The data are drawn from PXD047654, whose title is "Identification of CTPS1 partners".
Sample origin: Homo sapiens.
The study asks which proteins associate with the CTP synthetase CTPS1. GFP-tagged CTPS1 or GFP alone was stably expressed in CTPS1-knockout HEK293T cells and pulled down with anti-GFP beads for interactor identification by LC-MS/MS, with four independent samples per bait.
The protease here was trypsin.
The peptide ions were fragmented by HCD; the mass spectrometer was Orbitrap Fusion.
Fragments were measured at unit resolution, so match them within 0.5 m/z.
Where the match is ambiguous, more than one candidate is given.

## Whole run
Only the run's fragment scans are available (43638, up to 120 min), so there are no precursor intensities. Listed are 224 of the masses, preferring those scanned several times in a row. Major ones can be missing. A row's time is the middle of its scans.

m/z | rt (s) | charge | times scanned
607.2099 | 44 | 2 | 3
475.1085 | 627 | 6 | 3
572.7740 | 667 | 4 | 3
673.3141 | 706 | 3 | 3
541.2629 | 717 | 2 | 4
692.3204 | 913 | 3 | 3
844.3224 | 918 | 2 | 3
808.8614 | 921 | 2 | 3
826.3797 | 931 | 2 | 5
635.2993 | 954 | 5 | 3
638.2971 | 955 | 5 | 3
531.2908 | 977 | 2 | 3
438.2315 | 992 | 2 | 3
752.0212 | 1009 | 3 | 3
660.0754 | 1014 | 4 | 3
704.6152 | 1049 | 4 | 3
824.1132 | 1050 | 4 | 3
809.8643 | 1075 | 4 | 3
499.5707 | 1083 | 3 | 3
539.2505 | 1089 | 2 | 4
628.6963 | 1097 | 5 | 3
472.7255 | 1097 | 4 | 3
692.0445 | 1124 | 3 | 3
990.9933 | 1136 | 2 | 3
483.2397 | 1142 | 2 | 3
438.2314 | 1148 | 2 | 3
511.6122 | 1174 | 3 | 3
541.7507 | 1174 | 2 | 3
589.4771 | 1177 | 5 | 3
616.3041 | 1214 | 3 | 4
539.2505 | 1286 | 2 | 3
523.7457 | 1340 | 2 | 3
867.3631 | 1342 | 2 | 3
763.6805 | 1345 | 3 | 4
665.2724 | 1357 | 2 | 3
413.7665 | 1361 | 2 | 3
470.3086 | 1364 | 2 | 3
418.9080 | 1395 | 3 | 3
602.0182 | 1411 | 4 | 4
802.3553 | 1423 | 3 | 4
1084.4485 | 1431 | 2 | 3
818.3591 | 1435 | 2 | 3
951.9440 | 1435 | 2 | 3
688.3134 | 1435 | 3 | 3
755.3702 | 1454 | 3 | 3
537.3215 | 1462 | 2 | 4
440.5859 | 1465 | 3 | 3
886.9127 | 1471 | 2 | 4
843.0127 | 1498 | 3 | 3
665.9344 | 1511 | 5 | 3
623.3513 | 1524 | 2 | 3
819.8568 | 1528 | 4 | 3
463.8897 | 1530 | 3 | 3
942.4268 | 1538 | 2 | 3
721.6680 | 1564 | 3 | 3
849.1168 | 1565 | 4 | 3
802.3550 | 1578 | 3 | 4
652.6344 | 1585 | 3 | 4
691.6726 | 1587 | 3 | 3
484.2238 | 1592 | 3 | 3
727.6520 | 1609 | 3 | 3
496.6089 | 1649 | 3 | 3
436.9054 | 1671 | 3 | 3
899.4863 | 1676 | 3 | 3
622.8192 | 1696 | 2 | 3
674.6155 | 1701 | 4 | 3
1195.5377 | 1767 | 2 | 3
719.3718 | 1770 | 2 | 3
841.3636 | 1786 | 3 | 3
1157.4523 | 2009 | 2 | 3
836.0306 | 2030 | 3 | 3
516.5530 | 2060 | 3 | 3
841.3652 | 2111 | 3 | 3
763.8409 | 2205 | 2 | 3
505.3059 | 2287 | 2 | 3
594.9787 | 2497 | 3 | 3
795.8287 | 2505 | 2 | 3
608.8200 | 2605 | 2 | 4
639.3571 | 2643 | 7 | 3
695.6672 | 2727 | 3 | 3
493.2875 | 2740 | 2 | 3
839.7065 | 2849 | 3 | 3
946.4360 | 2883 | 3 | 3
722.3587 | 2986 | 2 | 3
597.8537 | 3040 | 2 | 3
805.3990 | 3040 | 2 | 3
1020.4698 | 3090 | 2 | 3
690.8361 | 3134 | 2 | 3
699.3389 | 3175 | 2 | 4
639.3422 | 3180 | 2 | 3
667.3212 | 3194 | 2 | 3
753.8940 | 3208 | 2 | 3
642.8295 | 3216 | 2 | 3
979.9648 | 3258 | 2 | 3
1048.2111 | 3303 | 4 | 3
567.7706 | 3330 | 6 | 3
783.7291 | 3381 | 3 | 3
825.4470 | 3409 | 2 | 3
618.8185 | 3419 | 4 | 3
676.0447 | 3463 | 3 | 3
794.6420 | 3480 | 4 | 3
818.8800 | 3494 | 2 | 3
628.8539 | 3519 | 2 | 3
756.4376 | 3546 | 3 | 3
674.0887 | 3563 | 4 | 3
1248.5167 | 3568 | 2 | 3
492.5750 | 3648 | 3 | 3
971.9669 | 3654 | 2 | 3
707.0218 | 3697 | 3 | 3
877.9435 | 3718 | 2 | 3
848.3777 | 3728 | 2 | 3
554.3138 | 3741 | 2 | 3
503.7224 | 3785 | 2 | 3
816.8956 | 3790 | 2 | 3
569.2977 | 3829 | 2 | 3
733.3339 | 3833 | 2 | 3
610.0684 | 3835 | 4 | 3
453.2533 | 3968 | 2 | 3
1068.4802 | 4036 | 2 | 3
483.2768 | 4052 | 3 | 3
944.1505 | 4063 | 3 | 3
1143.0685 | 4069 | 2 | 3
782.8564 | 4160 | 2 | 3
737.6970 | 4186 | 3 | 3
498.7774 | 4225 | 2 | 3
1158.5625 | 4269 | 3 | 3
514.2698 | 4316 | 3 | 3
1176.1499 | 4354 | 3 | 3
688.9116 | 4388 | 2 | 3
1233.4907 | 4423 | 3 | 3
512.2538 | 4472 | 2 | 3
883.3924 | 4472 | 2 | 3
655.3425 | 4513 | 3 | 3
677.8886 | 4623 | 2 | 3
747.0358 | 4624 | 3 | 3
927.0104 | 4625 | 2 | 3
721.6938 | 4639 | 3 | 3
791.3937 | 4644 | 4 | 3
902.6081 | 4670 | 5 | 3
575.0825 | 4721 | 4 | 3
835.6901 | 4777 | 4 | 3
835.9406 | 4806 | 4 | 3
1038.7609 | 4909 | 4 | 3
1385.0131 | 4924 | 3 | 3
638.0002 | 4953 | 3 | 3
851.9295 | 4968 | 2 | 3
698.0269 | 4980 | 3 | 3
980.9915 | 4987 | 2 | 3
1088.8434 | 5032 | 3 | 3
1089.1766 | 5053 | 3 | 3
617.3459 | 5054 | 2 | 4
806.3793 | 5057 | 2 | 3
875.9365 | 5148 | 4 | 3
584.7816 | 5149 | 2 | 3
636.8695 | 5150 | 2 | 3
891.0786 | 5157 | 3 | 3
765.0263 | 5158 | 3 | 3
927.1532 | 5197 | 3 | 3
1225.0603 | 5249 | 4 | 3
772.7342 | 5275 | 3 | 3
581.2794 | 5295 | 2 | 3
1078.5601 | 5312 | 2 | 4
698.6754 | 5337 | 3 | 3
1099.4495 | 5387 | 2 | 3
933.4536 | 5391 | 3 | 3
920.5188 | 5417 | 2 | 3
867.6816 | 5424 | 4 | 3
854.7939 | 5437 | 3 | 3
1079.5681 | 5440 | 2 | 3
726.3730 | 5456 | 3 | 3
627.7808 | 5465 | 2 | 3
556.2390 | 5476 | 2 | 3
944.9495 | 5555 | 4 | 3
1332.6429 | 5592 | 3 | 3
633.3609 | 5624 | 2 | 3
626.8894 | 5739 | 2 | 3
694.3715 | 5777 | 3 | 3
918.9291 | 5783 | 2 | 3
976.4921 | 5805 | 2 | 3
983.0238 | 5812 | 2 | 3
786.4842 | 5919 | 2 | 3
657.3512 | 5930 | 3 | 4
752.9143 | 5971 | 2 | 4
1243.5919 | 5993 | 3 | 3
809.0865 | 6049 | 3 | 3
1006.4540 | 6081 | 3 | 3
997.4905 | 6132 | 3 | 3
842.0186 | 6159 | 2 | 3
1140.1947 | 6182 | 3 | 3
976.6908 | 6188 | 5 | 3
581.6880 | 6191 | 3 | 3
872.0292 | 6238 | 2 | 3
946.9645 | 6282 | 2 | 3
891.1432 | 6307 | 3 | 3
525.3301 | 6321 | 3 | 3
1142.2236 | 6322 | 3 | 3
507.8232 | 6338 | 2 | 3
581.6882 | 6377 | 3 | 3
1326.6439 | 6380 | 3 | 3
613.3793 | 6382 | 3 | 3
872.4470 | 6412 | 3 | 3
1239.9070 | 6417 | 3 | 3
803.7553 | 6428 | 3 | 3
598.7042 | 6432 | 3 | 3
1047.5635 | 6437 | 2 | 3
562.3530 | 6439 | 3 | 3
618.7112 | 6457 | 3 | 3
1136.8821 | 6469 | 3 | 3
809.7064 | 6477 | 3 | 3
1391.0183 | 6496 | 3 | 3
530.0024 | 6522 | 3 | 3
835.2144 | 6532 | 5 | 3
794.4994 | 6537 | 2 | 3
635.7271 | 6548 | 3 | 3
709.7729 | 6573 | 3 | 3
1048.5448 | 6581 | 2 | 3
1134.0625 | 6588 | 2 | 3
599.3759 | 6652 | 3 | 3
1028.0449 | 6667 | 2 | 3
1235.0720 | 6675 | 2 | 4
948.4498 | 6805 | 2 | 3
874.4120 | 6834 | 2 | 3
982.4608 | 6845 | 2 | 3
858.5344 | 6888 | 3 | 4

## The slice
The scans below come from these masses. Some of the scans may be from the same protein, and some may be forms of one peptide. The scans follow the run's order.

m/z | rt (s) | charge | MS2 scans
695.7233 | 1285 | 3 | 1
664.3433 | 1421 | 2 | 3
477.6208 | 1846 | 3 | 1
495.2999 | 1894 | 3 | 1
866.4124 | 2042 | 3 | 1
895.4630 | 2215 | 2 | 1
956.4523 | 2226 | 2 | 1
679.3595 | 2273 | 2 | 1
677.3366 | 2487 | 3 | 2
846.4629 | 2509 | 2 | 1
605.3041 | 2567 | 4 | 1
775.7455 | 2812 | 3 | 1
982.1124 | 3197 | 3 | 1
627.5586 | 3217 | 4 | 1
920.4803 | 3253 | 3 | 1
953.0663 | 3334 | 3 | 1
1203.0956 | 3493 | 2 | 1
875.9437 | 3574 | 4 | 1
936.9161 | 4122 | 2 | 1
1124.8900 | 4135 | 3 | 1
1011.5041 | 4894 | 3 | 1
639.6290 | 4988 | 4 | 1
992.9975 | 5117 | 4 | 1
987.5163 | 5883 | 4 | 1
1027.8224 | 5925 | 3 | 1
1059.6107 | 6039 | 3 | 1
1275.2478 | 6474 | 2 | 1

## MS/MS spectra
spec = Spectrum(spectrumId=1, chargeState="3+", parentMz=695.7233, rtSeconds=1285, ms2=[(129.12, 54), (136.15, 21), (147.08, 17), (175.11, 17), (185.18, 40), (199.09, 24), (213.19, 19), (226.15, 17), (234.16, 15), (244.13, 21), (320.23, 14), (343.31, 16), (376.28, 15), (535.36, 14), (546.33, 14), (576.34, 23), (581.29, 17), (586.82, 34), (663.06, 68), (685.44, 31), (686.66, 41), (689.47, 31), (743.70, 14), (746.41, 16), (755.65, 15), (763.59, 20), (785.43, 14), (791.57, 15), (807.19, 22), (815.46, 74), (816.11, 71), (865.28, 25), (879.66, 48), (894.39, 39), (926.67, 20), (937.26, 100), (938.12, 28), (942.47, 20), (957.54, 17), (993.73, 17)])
Interpretation: VLDKPSRLTEKELAEAASK
Estimated probability: 99%
Fragment ions: 147.08 y1+; 234.16 y2+; 376.28 y4+; 576.34 y6+; 689.47 y7+; 815.46 y15++; 879.66 y16++; 586.82 y16+++; 937.26 y17++; 993.73 y18++; 663.06 y18+++; 213.19 b2+; 755.65 b13++; 926.67 b17++; 129.12 y1-H2O+; 535.36 b5-H2O+; 746.41 b13-H2O++; 185.18 a2+

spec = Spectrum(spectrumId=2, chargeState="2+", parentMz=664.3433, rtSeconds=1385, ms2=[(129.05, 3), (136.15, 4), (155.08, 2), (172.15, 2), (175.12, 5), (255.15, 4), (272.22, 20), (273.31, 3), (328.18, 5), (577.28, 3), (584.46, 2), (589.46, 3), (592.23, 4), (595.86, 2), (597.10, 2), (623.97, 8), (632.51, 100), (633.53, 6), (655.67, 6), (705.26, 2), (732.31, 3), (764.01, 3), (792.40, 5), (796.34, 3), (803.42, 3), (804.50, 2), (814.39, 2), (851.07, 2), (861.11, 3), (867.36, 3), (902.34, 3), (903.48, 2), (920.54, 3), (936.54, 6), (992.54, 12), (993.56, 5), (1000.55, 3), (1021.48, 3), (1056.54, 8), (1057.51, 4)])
Interpretation: RDVPGTLMEPGR
Estimated probability: 90%
Fragment ions: 175.12 y1+; 589.46 y5+; 803.42 y7+; 1056.54 y10+; 272.22 b2+; 255.15 b2-NH3+; 129.05 a1+; 804.50 y7+ M+1; 1057.51 y10+ M+1

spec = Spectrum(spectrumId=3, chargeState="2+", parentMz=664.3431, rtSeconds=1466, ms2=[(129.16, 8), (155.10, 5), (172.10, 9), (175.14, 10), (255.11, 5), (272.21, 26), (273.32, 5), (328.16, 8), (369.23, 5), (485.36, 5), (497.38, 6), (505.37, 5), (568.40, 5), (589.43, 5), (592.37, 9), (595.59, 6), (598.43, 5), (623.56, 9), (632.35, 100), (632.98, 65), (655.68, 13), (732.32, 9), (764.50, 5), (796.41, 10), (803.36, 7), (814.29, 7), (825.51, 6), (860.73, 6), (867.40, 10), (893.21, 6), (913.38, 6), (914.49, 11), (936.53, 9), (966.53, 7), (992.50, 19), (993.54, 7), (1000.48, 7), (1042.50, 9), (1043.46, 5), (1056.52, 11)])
The same precursor as scan 2. Recurring here: that scan's b2+, y1+, y5+, y7+ and y10+.
Interpretation: RDVPGTLMEPGR
Estimated probability: 90%
Fragment ions: 175.14 y1+; 589.43 y5+; 803.36 y7+; 1056.52 y10+; 272.21 b2+; 255.11 b2-NH3+; 129.16 a1+; 497.38 a5+; 598.43 a6+; 655.68 parent-H2O++

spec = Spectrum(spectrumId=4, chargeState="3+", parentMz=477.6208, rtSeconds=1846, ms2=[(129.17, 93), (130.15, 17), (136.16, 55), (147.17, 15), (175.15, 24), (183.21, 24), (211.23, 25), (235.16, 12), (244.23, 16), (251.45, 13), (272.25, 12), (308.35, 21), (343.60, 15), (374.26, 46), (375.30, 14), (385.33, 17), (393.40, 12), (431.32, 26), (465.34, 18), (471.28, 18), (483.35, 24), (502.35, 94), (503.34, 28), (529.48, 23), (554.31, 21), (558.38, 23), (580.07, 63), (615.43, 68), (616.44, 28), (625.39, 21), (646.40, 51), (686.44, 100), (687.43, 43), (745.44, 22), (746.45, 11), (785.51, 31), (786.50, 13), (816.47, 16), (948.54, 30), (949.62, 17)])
Interpretation: [-17.0265]-QPPVGIAVALARQK
Estimated probability: 90%
Fragment ions: 147.17 y1+; 431.32 y3+; 502.35 y4+; 615.43 y5+; 308.35 y5++; 686.44 y6+; 785.51 y7+; 393.40 y7++; 646.40 b7+; 745.44 b8+; 816.47 b9+; 465.34 b10++; 129.17 y1-H2O+; 558.38 b6-NH3+; 503.34 y4+ M+1; 616.44 y5+ M+1; 687.43 y6+ M+1; 746.45 b8+ M+1; 786.50 y7+ M+1

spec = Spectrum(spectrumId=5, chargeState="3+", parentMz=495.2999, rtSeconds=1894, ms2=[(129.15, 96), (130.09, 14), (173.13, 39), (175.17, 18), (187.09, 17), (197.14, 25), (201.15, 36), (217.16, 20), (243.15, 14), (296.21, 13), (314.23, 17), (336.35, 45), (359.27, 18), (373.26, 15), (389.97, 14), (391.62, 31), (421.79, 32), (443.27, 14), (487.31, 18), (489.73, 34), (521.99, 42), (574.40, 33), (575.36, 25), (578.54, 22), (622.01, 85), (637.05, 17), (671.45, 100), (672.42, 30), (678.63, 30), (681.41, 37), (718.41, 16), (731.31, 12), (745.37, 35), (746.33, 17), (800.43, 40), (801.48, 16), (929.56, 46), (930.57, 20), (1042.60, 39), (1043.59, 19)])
Interpretation: KISILEEPSKALR
Estimated probability: 99%
Fragment ions: 175.17 y1+; 359.27 y3+; 487.31 y4+; 574.40 y5+; 671.45 y6+; 336.35 y6++; 800.43 y7+; 929.56 y8+; 1042.60 y9+; 521.99 y9++; 578.54 y10++; 622.01 y11++; 678.63 y12++; 672.42 y6+ M+1; 801.48 y7+ M+1; 930.57 y8+ M+1; 1043.59 y9+ M+1

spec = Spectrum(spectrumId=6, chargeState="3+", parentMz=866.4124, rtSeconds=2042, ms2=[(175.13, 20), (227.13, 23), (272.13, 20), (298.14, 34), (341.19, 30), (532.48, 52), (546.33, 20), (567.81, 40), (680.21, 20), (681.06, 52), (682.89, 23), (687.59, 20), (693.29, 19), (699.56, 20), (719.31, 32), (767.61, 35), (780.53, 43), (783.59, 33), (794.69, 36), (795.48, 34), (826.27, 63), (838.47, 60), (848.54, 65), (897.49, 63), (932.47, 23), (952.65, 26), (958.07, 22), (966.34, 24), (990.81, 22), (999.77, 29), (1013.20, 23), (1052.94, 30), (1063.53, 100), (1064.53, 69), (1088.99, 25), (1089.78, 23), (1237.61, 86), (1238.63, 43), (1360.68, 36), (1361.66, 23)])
Interpretation: DR[+14.0157]PLSAENPGGEPEAPGEGGPAPEPR
Estimated probability: 20%
Next best: D[+14.0157]RPLSAENPGGEPEAPGEGGPAPEPR (confidence 10%); DRPLSAE[+14.0157]NPGGEPEAPGEGGPAPEPR (confidence 5%)
Fragment ions, taking the likeliest candidate: 175.13 y1+; 272.13 y2+; 780.53 y8+; 1063.53 y11+; 532.48 y11++; 567.81 y12++; 1360.68 y14+; 681.06 y14++; 897.49 b8+; 1237.61 b12+; 966.34 y10+ or b20++; 1064.53 y11+ M+1; 1238.63 b12+ M+1; 1361.66 y14+ M+1

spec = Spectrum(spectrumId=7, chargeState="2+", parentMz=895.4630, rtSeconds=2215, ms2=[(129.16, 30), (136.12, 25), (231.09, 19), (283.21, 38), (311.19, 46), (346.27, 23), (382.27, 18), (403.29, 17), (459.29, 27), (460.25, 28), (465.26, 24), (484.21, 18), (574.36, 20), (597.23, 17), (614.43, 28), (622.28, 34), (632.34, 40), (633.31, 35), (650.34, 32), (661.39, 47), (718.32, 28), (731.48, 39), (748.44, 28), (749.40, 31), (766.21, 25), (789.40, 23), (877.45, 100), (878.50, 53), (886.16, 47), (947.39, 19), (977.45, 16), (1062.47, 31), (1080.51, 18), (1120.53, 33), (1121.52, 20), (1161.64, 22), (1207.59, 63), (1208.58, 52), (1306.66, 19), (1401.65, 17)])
Interpretation: TEVDESQATKEILAQK
Estimated probability: 90%
Fragment ions: 346.27 y3+; 459.29 y4+; 231.09 b2+; 574.36 b5+; 661.39 b6+; 789.40 b7+; 129.16 y1-H2O+; 886.16 parent-H2O++

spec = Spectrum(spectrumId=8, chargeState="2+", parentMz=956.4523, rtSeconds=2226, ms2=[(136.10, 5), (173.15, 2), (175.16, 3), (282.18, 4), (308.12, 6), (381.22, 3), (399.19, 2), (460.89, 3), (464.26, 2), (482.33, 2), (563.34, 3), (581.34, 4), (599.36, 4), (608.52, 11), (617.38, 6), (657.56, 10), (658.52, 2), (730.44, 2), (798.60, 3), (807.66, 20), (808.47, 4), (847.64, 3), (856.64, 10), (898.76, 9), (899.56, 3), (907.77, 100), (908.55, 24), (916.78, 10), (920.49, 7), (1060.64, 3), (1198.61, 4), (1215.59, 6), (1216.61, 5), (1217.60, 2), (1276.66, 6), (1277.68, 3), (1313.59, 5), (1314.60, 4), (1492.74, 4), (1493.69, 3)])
Interpretation: SLPTTVPES[+79.9663]PNYRNTR
Estimated probability: 95%
Fragment ions: 175.16 y1+; 920.49 y7+; 1313.59 y10+; 657.56 y10++; 856.64 y14++; 399.19 b4+; 599.36 b6+; 1198.61 y9-H2O+; 1215.59 y10-H3PO4+; 608.52 y10-H3PO4++; 381.22 b4-H2O+; 482.33 b5-H2O+; 581.34 b6-H2O+; 173.15 a2+; 907.77 parent-H3PO4++; 136.10 imm(Y)

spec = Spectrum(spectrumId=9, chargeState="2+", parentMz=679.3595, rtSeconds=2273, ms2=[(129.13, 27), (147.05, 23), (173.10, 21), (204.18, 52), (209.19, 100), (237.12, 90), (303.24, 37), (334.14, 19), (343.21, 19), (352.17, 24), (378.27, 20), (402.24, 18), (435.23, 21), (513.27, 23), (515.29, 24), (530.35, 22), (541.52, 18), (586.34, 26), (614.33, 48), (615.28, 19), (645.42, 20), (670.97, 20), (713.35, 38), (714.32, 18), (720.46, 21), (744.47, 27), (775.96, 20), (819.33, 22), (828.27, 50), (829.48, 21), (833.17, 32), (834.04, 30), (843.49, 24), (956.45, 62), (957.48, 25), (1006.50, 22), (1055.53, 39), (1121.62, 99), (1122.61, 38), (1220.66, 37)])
Interpretation: HVDYVVDQVVGK
Estimated probability: 99%
Fragment ions: 147.05 y1+; 204.18 y2+; 303.24 y3+; 402.24 y4+; 530.35 y5+; 645.42 y6+; 744.47 y7+; 843.49 y8+; 1006.50 y9+; 1121.62 y10+; 1220.66 y11+; 237.12 b2+; 352.17 b3+; 515.29 b4+; 614.33 b5+; 713.35 b6+; 828.27 b7+; 956.45 b8+; 1055.53 b9+; 129.13 y1-H2O+; 513.27 y5-NH3+; 334.14 b3-H2O+; 209.19 a2+; 586.34 a5+; 615.28 b5+ M+1; 714.32 b6+ M+1; 957.48 b8+ M+1; 1122.61 y10+ M+1

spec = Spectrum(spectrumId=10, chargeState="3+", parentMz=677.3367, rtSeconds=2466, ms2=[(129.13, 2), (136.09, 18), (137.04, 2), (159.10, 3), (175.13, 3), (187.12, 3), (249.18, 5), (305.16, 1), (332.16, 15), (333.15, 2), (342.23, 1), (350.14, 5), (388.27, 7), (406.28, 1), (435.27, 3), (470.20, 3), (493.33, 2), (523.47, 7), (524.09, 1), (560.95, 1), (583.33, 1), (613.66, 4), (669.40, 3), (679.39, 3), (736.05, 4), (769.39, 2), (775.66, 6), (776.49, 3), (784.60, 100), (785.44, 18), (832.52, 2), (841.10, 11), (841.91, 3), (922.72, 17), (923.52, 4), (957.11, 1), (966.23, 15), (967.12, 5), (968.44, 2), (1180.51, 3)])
Interpretation: VSYIPDEQIAQGPEN[+0.9840]GRR
Estimated probability: 80%
Next best: VSYIPDEQIAQ[+0.9840]GPENGRR (confidence 5%)
Fragment ions, taking the likeliest candidate: 175.13 y1+; 388.27 y3+; 736.05 y13++; 784.60 y14++; 841.10 y15++; 922.72 y16++; 966.23 y17++; 187.12 b2+; 350.14 b3+; 968.44 y9-NH3+; 669.40 y12-H2O++; 332.16 b3-H2O+; 159.10 a2+; 435.27 a4+; 136.09 imm(Y)

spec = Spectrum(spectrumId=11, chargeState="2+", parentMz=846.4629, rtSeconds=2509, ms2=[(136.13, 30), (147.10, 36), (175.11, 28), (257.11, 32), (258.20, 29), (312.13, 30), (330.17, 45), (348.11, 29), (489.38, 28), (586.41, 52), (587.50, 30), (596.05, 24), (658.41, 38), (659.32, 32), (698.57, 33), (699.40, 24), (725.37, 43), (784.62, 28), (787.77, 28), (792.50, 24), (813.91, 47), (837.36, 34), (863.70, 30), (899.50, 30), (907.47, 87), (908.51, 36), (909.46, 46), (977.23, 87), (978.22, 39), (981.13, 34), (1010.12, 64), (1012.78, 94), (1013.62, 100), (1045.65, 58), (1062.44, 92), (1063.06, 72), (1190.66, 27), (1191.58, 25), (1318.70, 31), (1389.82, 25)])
Interpretation: NGVIRGQPSPLAQVQQ
Estimated probability: 90%
Fragment ions: 147.10 y1+; 725.37 b7+; 909.46 b9+; 1190.66 b12+; 596.05 b12++; 1318.70 b13+; 257.11 y2-H2O+; 1389.82 a14+; 837.36 parent-H2O++; 1191.58 b12+ M+1

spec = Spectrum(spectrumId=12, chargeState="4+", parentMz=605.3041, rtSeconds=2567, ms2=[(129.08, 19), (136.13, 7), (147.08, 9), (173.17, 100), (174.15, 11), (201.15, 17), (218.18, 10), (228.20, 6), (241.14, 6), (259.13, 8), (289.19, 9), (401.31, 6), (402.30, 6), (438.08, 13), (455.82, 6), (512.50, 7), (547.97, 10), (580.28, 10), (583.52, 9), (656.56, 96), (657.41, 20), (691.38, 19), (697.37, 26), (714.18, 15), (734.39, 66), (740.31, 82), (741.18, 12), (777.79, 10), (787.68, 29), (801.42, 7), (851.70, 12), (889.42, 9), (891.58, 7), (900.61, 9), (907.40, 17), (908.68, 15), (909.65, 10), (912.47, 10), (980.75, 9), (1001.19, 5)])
Interpretation: SLEEEEKFDPNERYLHLAAK
Estimated probability: 99%
Fragment ions: 147.08 y1+; 218.18 y2+; 289.19 y3+; 402.30 y4+; 656.56 y11++; 438.08 y11+++; 714.18 y12++; 787.68 y13++; 851.70 y14++; 980.75 y16++; 697.37 y17+++; 740.31 y18+++; 777.79 y19+++; 201.15 b2+; 129.08 y1-H2O+; 173.17 a2+; 734.39 b18+++ or y18-H2O+++; 136.13 imm(Y)

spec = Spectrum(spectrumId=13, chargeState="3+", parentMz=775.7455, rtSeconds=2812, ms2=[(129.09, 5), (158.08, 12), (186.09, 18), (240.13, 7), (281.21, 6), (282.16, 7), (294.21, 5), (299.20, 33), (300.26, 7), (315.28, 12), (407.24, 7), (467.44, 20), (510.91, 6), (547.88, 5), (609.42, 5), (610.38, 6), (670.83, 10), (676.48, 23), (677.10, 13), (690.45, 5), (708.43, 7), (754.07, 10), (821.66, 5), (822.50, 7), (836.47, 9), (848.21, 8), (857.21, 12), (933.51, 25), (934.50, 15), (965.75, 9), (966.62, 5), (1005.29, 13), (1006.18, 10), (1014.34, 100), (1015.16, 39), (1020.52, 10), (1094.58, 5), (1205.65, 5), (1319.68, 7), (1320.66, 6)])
Interpretation: NALPPVLTTVNGQSPPEHSAPAK
Estimated probability: 90%
Fragment ions: 315.28 y3+; 610.38 y6+; 836.47 y8+; 933.51 y9+; 467.44 y9++; 1020.52 y10+; 510.91 y10++; 1205.65 y12+; 1319.68 y13+; 965.75 y19++; 1014.34 y20++; 676.48 y20+++; 186.09 b2+; 299.20 b3+; 129.09 y1-H2O+; 1005.29 y20-H2O++; 281.21 b3-H2O+; 282.16 b3-NH3+; 158.08 a2+; 934.50 y9+ M+1; 1320.66 y13+ M+1

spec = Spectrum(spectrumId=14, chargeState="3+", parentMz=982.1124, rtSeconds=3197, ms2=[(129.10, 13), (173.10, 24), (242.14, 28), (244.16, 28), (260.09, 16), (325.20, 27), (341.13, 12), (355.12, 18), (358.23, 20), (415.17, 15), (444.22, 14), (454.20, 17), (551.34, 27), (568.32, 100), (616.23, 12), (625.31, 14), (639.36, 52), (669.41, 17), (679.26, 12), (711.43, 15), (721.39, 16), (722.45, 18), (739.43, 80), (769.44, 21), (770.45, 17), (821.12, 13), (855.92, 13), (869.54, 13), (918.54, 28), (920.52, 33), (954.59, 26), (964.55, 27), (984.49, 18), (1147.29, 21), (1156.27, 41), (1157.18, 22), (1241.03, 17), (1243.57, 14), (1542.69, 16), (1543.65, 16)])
Interpretation: TASISSSPSEGTPTVGSYGC[+305.0682]TPQSLPK
Estimated probability: 35%
Fragment ions: 244.16 y2+; 444.22 y4+; 669.41 y6+; 1542.69 y12+; 920.52 y15++; 1156.27 y20++; 173.10 b2+; 260.09 b3+; 129.10 y1-H2O+; 242.14 b3-H2O+; 355.12 b4-H2O+; 616.23 b7-H2O+; 721.39 b16-H2O++; 1543.65 y12+ M+1

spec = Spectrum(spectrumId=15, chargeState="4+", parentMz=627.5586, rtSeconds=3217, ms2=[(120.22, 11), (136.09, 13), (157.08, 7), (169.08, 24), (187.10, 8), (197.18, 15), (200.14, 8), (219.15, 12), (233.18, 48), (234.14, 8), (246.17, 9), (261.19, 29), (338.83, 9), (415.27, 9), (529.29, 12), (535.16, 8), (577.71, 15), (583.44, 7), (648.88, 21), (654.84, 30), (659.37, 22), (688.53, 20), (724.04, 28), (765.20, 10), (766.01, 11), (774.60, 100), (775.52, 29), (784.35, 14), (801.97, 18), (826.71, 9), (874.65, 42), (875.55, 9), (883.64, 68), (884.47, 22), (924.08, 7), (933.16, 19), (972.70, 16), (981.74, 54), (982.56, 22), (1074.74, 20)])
Interpretation: LFVGEPVW[+31.9898]TAYNRPADHFEAR
Estimated probability: 85%
Fragment ions: 246.17 y2+; 659.37 y5+; 688.53 y11++; 724.04 y12++; 883.64 y14++; 933.16 y15++; 981.74 y16++; 654.84 y16+++; 1074.74 y18++; 261.19 b2+; 157.08 y1-H2O+; 874.65 y14-H2O++; 583.44 y14-H2O+++; 924.08 y15-H2O++; 972.70 y16-H2O++; 233.18 a2+; 774.60 y13++ or y6+; 120.22 imm(F); 136.09 imm(Y)

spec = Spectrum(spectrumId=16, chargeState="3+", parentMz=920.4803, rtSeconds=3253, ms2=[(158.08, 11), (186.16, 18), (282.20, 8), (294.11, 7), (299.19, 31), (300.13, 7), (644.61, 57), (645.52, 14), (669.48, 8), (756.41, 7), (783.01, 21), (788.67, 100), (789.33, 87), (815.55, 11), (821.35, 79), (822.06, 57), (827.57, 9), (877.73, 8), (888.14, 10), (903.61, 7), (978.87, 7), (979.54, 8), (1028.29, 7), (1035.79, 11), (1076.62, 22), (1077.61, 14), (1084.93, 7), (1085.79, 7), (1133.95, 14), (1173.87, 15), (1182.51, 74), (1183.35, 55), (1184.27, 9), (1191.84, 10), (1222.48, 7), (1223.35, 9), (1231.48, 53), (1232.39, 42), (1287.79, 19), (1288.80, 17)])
Against scan 13, this peptide measures about 434.20 Da heavier. Recurring here: scan 13's b2+ and b3+. Shifted by that mass, divided by the ion's charge: scan 13's y20++ to 1231.48 (y23++ here), y20+++ to 821.35 (y23+++ here).
Interpretation: NALPPVLTTVNGQS[+79.9663]PPEHSAPAKVVR
Estimated probability: 80%
Fragment ions: 669.48 y6+; 827.57 y8+; 877.73 y16++; 1028.29 y19++; 1231.48 y23++; 821.35 y23+++; 186.16 b2+; 299.19 b3+; 1076.62 y10-NH3+; 1035.79 y20-H3PO4++; 282.20 b3-NH3+; 158.08 a2+ or y1-NH3+; 644.61 b13-H2O++ or y12++; 783.01 y14-H2O++ or y22-H2O+++; 1133.95 y22-H3PO4++ or y21++; 1173.87 y22-H2O++ or y11-NH3+; 1182.51 y22++ or y23-H3PO4++; 1287.79 y12+ or y24++; 888.14 parent-H3PO4+++; 1077.61 y10-NH3+ M+1

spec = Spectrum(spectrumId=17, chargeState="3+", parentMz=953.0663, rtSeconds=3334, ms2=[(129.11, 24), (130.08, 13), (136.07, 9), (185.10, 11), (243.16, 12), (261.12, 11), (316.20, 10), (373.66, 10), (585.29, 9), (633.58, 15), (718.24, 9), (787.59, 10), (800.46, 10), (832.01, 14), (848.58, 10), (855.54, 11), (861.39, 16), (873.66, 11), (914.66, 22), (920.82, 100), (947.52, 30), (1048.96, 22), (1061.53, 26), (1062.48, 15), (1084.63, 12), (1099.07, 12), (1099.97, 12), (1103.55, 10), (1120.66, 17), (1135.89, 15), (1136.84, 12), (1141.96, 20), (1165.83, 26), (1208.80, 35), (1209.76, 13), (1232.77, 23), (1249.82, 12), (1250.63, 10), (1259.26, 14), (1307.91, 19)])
Interpretation: KNTFTAWSDEES[+79.9663]DYEIDDRDVNK
Estimated probability: 50%
Next best: KNTFTAWS[+79.9663]DEESDYEIDDRDVNK (confidence 35%)
Fragment ions, taking the likeliest candidate: 261.12 y2+; 373.66 y6++; 861.39 y7+; 1103.55 y9+; 1307.91 y21++; 243.16 b2+; 129.11 y1-H2O+; 1048.96 y17-H3PO4++; 1084.63 y18-H3PO4++; 1208.80 y20-H3PO4++; 1259.26 y21-H3PO4++; 316.20 a3+ or y5++; 920.82 parent-H3PO4+++; 136.07 imm(Y)

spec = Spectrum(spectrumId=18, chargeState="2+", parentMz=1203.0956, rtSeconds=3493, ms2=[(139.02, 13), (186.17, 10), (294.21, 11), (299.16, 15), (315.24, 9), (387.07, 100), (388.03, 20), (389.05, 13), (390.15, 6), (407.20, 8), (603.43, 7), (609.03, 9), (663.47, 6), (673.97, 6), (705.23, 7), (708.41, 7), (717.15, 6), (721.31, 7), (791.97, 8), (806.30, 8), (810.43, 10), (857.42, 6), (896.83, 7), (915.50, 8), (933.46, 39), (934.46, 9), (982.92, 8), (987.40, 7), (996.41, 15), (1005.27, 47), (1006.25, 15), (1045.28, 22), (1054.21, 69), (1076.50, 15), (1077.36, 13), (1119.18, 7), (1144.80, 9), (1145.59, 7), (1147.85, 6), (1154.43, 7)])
Against scan 13, the neutral mass is about 79.96 Da heavier. Shared peaks include scan 13's b2+, b3+, y3+ and y9+. Moved by the same mass, divided by the ion's charge: that scan's y20++ to 1054.21.
Interpretation: NALPPVLTTVNGQS[+79.9663]PPEHSAPAK
Estimated probability: 75%
Next best: NALPPVLTTVNGQSPPEHS[+79.9663]APAK (confidence 5%)
Fragment ions, taking the likeliest candidate: 315.24 y3+; 933.46 y9+; 1054.21 y20++; 186.17 b2+; 299.16 b3+; 705.23 b7+; 806.30 b8+; 721.31 y7-H2O+; 915.50 y9-H2O+; 1005.27 y20-H3PO4++ or y19++; 934.46 y9+ M+1

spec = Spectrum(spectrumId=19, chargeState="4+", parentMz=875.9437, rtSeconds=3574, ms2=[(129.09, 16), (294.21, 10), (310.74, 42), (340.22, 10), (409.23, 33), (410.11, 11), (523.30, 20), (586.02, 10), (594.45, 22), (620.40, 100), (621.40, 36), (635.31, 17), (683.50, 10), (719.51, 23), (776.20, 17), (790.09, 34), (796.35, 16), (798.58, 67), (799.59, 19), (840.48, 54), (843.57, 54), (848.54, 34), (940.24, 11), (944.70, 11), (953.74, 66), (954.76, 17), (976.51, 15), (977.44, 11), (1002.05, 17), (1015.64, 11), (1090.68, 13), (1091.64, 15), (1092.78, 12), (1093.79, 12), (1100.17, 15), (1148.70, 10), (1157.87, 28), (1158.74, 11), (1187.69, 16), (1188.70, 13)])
Interpretation: KVNM[+15.9949]ISREQFDTLTPEPPVDPNQEVPPGPPR
Estimated probability: 90%
Fragment ions: 523.30 y5+; 620.40 y6+; 310.74 y6++; 719.51 y7+; 848.54 y8+; 976.51 y9+; 1090.68 y10+; 1187.69 y11+; 594.45 y11++; 798.58 y15++; 790.09 b13++; 840.48 b14++; 953.74 b16++; 1002.05 b17++; 1100.17 b19++; 1157.87 b20++; 409.23 y4-NH3+; 944.70 b16-H2O++; 1148.70 b20-H2O++; 410.11 y4-NH3+ M+1; 621.40 y6+ M+1; 977.44 y9+ M+1; 1188.70 y11+ M+1

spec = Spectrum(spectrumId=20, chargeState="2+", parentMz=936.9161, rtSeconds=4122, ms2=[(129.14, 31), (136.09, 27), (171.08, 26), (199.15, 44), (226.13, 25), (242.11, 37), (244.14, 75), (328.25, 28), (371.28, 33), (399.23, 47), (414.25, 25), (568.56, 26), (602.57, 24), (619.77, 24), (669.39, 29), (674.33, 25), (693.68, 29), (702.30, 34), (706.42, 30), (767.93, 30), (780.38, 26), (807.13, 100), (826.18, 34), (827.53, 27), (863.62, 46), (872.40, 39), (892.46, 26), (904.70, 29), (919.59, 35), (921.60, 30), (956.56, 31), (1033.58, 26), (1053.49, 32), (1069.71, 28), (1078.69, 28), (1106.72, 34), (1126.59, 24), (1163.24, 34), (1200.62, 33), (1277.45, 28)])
Interpretation: VVEAVNS[+79.9663]DSDSEFGIPK
Estimated probability: 45%
Next best: VVEAVNSDS[+79.9663]DSEFGIPK (confidence 30%); VVEAVNSDSDS[+79.9663]EFGIPK (confidence 15%)
Fragment ions, taking the likeliest candidate: 244.14 y2+; 414.25 y4+; 892.46 y8+; 199.15 b2+; 328.25 b3+; 399.23 b4+; 129.14 y1-H2O+; 226.13 y2-H2O+; 1277.45 y12-H3PO4+; 171.08 a2+; 371.28 a4+

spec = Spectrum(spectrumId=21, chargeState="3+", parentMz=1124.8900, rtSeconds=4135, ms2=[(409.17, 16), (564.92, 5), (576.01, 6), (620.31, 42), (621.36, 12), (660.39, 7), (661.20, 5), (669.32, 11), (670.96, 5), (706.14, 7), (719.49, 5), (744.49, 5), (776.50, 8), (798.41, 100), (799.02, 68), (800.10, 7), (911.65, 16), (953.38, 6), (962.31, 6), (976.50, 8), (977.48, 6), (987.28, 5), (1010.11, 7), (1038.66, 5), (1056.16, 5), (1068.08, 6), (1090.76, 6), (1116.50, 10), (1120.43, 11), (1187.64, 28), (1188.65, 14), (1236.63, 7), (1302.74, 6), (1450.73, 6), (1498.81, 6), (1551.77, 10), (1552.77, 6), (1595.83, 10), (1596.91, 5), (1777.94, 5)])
Against scan 19, the neutral mass is about 128.10 Da lighter. Recurring here: scan 19's y6+, y7+, y9+, y10+, y11+ and y15++. Moved by the same mass, divided by the ion's charge: that scan's b14++ to 776.50 (b13++ here).
Interpretation: VNM[+15.9949]ISREQFDTLTPEPPVDPNQEVPPGPPR
Estimated probability: 90%
Fragment ions: 620.31 y6+; 719.49 y7+; 976.50 y9+; 1090.76 y10+; 1187.64 y11+; 1302.74 y12+; 1498.81 y14+; 1595.83 y15+; 798.41 y15++; 911.65 y17++; 962.31 y18++; 1236.63 b10+; 669.32 b11++; 1450.73 b12+; 1551.77 b13+; 776.50 b13++; 1777.94 b15+; 409.17 y4-NH3+; 621.36 y6+ M+1; 1188.65 y11+ M+1; 1552.77 b13+ M+1; 1596.91 y15+ M+1

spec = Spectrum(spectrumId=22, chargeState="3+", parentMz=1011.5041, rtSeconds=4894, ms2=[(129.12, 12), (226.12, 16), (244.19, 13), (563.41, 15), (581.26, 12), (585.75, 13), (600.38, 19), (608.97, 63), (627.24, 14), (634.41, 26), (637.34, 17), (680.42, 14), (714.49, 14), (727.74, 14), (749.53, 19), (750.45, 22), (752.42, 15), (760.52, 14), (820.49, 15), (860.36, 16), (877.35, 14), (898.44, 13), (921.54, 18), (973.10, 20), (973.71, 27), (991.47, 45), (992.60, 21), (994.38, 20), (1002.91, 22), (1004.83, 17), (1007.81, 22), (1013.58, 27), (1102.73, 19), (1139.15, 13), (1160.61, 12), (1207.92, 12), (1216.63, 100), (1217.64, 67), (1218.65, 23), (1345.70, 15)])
Interpretation: LSVFQQGVDQGLSLSQEPQGNADASSLTR
Estimated probability: 90%
Fragment ions: 563.41 y5+; 634.41 y6+; 749.53 y7+; 820.49 y8+; 991.47 y10+; 1216.63 y12+; 608.97 y12++; 1345.70 y13+; 760.52 b7+; 1102.73 b10+; 680.42 b13++; 992.60 y10+ M+1; 1217.64 y12+ M+1

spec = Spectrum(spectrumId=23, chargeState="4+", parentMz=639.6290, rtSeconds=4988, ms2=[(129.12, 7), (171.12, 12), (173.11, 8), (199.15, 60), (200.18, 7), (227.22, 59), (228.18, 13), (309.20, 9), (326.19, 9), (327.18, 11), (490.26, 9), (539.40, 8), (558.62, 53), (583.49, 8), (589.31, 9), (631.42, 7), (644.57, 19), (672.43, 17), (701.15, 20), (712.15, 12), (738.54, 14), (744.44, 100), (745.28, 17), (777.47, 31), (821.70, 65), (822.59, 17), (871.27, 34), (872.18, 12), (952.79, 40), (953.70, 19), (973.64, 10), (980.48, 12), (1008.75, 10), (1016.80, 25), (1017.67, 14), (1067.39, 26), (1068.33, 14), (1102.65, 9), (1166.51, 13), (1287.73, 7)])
Interpretation: LLVPTQYVGAIIGKEGATIRNITK
Estimated probability: 99%
Fragment ions: 631.42 y5+; 744.44 y6+; 973.64 y9+; 1102.65 y10+; 1287.73 y12+; 644.57 y12++; 701.15 y13++; 821.70 y16++; 871.27 y17++; 952.79 y18++; 1016.80 y19++; 1067.39 y20++; 712.15 y20+++; 777.47 y22+++; 227.22 b2+; 326.19 b3+; 129.12 y1-H2O+; 199.15 a2+; 745.28 y6+ M+1

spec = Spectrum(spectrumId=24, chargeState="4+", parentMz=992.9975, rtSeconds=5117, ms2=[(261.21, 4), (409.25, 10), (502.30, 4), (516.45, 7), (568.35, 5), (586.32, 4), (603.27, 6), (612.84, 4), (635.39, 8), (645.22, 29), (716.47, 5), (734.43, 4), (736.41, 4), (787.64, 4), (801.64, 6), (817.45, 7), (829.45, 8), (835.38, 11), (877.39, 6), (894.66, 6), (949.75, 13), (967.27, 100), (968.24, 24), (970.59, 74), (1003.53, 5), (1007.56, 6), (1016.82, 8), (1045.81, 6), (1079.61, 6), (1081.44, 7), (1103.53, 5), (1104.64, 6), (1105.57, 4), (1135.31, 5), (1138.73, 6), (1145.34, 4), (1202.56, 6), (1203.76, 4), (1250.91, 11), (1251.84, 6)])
Interpretation: EQFDTLTPEPPVDPNQEVPPGPPRFQQVPTDALANK
Estimated probability: 90%
Fragment ions: 261.21 y2+; 516.45 y5+; 829.45 y8+; 967.27 y18++; 645.22 y18+++; 1016.82 y19++; 1145.34 y21++; 1250.91 y23++; 970.59 y27+++; 734.43 b6+; 835.38 b7+; 502.30 b4-H2O+; 603.27 b5-H2O+; 716.47 b6-H2O+; 817.45 b7-H2O+; 409.25 b7-H2O++

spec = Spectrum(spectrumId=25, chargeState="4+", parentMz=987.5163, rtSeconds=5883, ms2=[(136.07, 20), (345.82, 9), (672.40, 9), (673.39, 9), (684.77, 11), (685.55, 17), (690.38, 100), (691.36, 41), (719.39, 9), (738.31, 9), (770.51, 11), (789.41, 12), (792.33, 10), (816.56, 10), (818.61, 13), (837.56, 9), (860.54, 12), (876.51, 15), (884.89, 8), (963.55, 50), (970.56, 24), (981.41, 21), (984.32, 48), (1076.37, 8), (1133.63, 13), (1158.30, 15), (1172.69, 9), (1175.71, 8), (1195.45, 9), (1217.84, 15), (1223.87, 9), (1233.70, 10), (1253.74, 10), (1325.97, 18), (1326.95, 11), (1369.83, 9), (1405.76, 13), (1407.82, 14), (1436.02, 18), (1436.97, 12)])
Interpretation: TMVSLGVKNPLLDLTALEDKPLDEGYGISSVPSASNSK selected as M+1
Estimated probability: 85%
Fragment ions: 690.38 y7+; 345.82 y7++; 789.41 y8+; 876.51 y9+; 963.55 y10+; 1133.63 y12+; 860.54 y25+++; 816.56 b8+; 1253.74 b12+; 792.33 b15++; 1325.97 b25++; 1436.02 b27++; 672.40 y7-H2O+; 1223.87 b23-H2O++; 684.77 y20+++ or b13++; 136.07 imm(Y); 691.36 y7+ M+1

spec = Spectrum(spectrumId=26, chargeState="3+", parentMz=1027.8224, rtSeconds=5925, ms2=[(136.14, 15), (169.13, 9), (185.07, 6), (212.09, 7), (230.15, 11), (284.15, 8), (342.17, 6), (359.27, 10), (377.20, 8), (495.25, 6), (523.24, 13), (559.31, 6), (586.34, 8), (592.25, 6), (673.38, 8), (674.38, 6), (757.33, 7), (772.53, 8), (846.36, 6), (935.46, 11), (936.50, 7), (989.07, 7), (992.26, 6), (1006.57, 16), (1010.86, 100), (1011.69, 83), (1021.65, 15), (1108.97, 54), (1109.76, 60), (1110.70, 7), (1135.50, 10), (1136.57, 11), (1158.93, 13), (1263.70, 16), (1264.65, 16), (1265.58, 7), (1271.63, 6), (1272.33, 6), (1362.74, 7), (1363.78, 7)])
Interpretation: none found

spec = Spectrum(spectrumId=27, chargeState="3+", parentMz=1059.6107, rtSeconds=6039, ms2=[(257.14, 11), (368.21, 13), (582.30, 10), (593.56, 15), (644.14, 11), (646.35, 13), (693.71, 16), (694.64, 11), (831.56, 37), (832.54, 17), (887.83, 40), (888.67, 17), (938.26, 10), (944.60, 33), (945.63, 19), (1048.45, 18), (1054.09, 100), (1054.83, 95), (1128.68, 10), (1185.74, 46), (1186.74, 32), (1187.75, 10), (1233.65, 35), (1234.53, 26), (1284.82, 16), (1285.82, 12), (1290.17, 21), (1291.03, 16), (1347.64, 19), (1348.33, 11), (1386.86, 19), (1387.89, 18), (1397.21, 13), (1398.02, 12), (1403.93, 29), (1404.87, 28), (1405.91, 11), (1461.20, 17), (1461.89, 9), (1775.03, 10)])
Interpretation: QQQVDIPLRLLVPTQYVGAIIGKEGATIR
Estimated probability: 90%
Fragment ions: 646.35 y6+; 831.56 y8+; 944.60 y9+; 1128.68 y11+; 1185.74 y12+; 593.56 y12++; 1284.82 y13+; 1233.65 y23++; 1290.17 y24++; 1347.64 y25++; 1397.21 y26++; 1461.20 y27++; 257.14 b2+; 1403.93 b12+; 368.21 b3-NH3+; 582.30 b5-NH3+; 1386.86 b12-NH3+; 938.26 b16-H2O++; 887.83 y17++ or b24+++; 832.54 y8+ M+1; 945.63 y9+ M+1; 1186.74 y12+ M+1; 1285.82 y13+ M+1; 1387.89 b12-NH3+ M+1; 1404.87 b12+ M+1

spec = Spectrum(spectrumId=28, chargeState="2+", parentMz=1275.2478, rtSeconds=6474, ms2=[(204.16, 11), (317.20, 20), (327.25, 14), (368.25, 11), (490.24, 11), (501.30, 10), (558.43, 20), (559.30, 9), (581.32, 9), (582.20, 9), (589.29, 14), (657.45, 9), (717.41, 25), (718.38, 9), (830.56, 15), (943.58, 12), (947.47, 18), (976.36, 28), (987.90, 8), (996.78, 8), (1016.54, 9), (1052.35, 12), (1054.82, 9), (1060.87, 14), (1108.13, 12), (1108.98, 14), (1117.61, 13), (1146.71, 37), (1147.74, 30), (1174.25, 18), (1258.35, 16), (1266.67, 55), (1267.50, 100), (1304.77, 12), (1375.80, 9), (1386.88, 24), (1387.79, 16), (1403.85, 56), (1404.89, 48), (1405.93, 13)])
Against scan 27, this peptide measures about 627.33 Da lighter. The peaks in common include that scan's b12+. Shifted by that mass: scan 27's y8+ to 204.16 (y2+ here), y9+ to 317.20 (y3+ here), y11+ to 501.30 (y5+ here), y12+ to 558.43 (y6+ here), y13+ to 657.45 (y7+ here).
Interpretation: QQQVDIPLRLLVPTQYVGAIIGK
Estimated probability: 90%
Fragment ions: 204.16 y2+; 317.20 y3+; 501.30 y5+; 558.43 y6+; 657.45 y7+; 1146.71 y11+; 976.36 y18++; 1304.77 b11+; 1403.85 b12+; 996.78 b17++; 368.25 b3-NH3+; 581.32 b5-H2O+; 582.20 b5-NH3+; 1386.88 b12-NH3+; 1375.80 a12+; 1266.67 parent-H2O++; 559.30 y6+ M+1; 1147.74 y11+ M+1; 1387.79 b12-NH3+ M+1; 1404.89 b12+ M+1

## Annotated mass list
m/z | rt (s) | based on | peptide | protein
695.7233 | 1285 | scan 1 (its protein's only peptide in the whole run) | VLDKPSRLTEKELAEAASK | PPHLN1 (rests on one peptide)
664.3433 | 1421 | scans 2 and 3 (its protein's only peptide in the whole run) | RDVPGTLMEPGR | WNK2 (rests on one peptide)
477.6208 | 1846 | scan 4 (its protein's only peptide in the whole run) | [-17.0265]-QPPVGIAVALARQK | BAHCC1 (rests on one peptide)
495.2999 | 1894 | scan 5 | KISILEEPSKALR | SPATS2L
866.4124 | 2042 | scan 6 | DR[+14.0157]PLSAENPGGEPEAPGEGGPAPEPR (only a guess) | LONRF2, if the peptide is right
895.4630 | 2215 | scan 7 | TEVDESQATKEILAQK | DLGAP5
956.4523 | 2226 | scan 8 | SLPTTVPES[+79.9663]PNYRNTR | LARP1
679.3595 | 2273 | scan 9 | HVDYVVDQVVGK | TOP2B
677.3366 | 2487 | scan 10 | VSYIPDEQIAQGPEN[+0.9840]GRR (site uncertain) | IGF2BP1
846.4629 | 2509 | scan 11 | NGVIRGQPSPLAQVQQ | a variant or close relative of MAPK8
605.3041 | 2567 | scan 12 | SLEEEEKFDPNERYLHLAAK | DHX29
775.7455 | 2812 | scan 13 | NALPPVLTTVNGQSPPEHSAPAK | LARP1
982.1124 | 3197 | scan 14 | TASISSSPSEGTPTVGSYGC[+305.0682]TPQSLPK (only a guess) | LARP1, if the peptide is right
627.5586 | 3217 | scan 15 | LFVGEPVW[+31.9898]TAYNRPADHFEAR | ADI1
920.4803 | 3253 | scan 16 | NALPPVLTTVNGQS[+79.9663]PPEHSAPAKVVR (uncertain) | LARP1, if the peptide is right
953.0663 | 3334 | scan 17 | KNTFTAWSDEES[+79.9663]DYEIDDRDVNK (site uncertain) | LARP1
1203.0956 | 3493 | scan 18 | NALPPVLTTVNGQS[+79.9663]PPEHSAPAK (site uncertain) | LARP1
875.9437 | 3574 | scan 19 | KVNM[+15.9949]ISREQFDTLTPEPPVDPNQEVPPGPPR | LARP1
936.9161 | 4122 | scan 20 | VVEAVNS[+79.9663]DSDSEFGIPK (site uncertain) | TOP2B
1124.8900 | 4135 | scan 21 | VNM[+15.9949]ISREQFDTLTPEPPVDPNQEVPPGPPR | LARP1
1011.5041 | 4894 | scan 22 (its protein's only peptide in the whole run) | LSVFQQGVDQGLSLSQEPQGNADASSLTR | CENPT (rests on one peptide)
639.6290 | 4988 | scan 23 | LLVPTQYVGAIIGKEGATIRNITK | IGF2BP1
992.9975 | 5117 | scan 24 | EQFDTLTPEPPVDPNQEVPPGPPRFQQVPTDALANK | LARP1
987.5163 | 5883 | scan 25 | TMVSLGVKNPLLDLTALEDKPLDEGYGISSVPSASNSK selected as M+1 | GTF2H1
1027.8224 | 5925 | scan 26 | not assigned | -
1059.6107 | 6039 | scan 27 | QQQVDIPLRLLVPTQYVGAIIGKEGATIR | IGF2BP1
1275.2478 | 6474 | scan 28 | QQQVDIPLRLLVPTQYVGAIIGK | IGF2BP1

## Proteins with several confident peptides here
- Scans 8, 13, 17, 18, 19, 21 and 24: 6 peptides of La-related protein 1 (LARP1, Q6PKG0). These scans cover residues 130-152, 620-642, 711-753 and 766-781 of its 1096 residues. Scans 14 and 16 may belong here too.
- Scans 9 and 20: 2 peptides of DNA topoisomerase 2-beta (TOP2B, Q02880). These scans cover residues 346-357 and 1516-1532 of its 1626 residues.
- Scans 10, 23, 27 and 28: 4 peptides of Insulin-like growth factor 2 mRNA-binding protein 1 (IGF2BP1, Q9NZI8). These scans cover residues 151-168 and 191-223 of its 577 residues.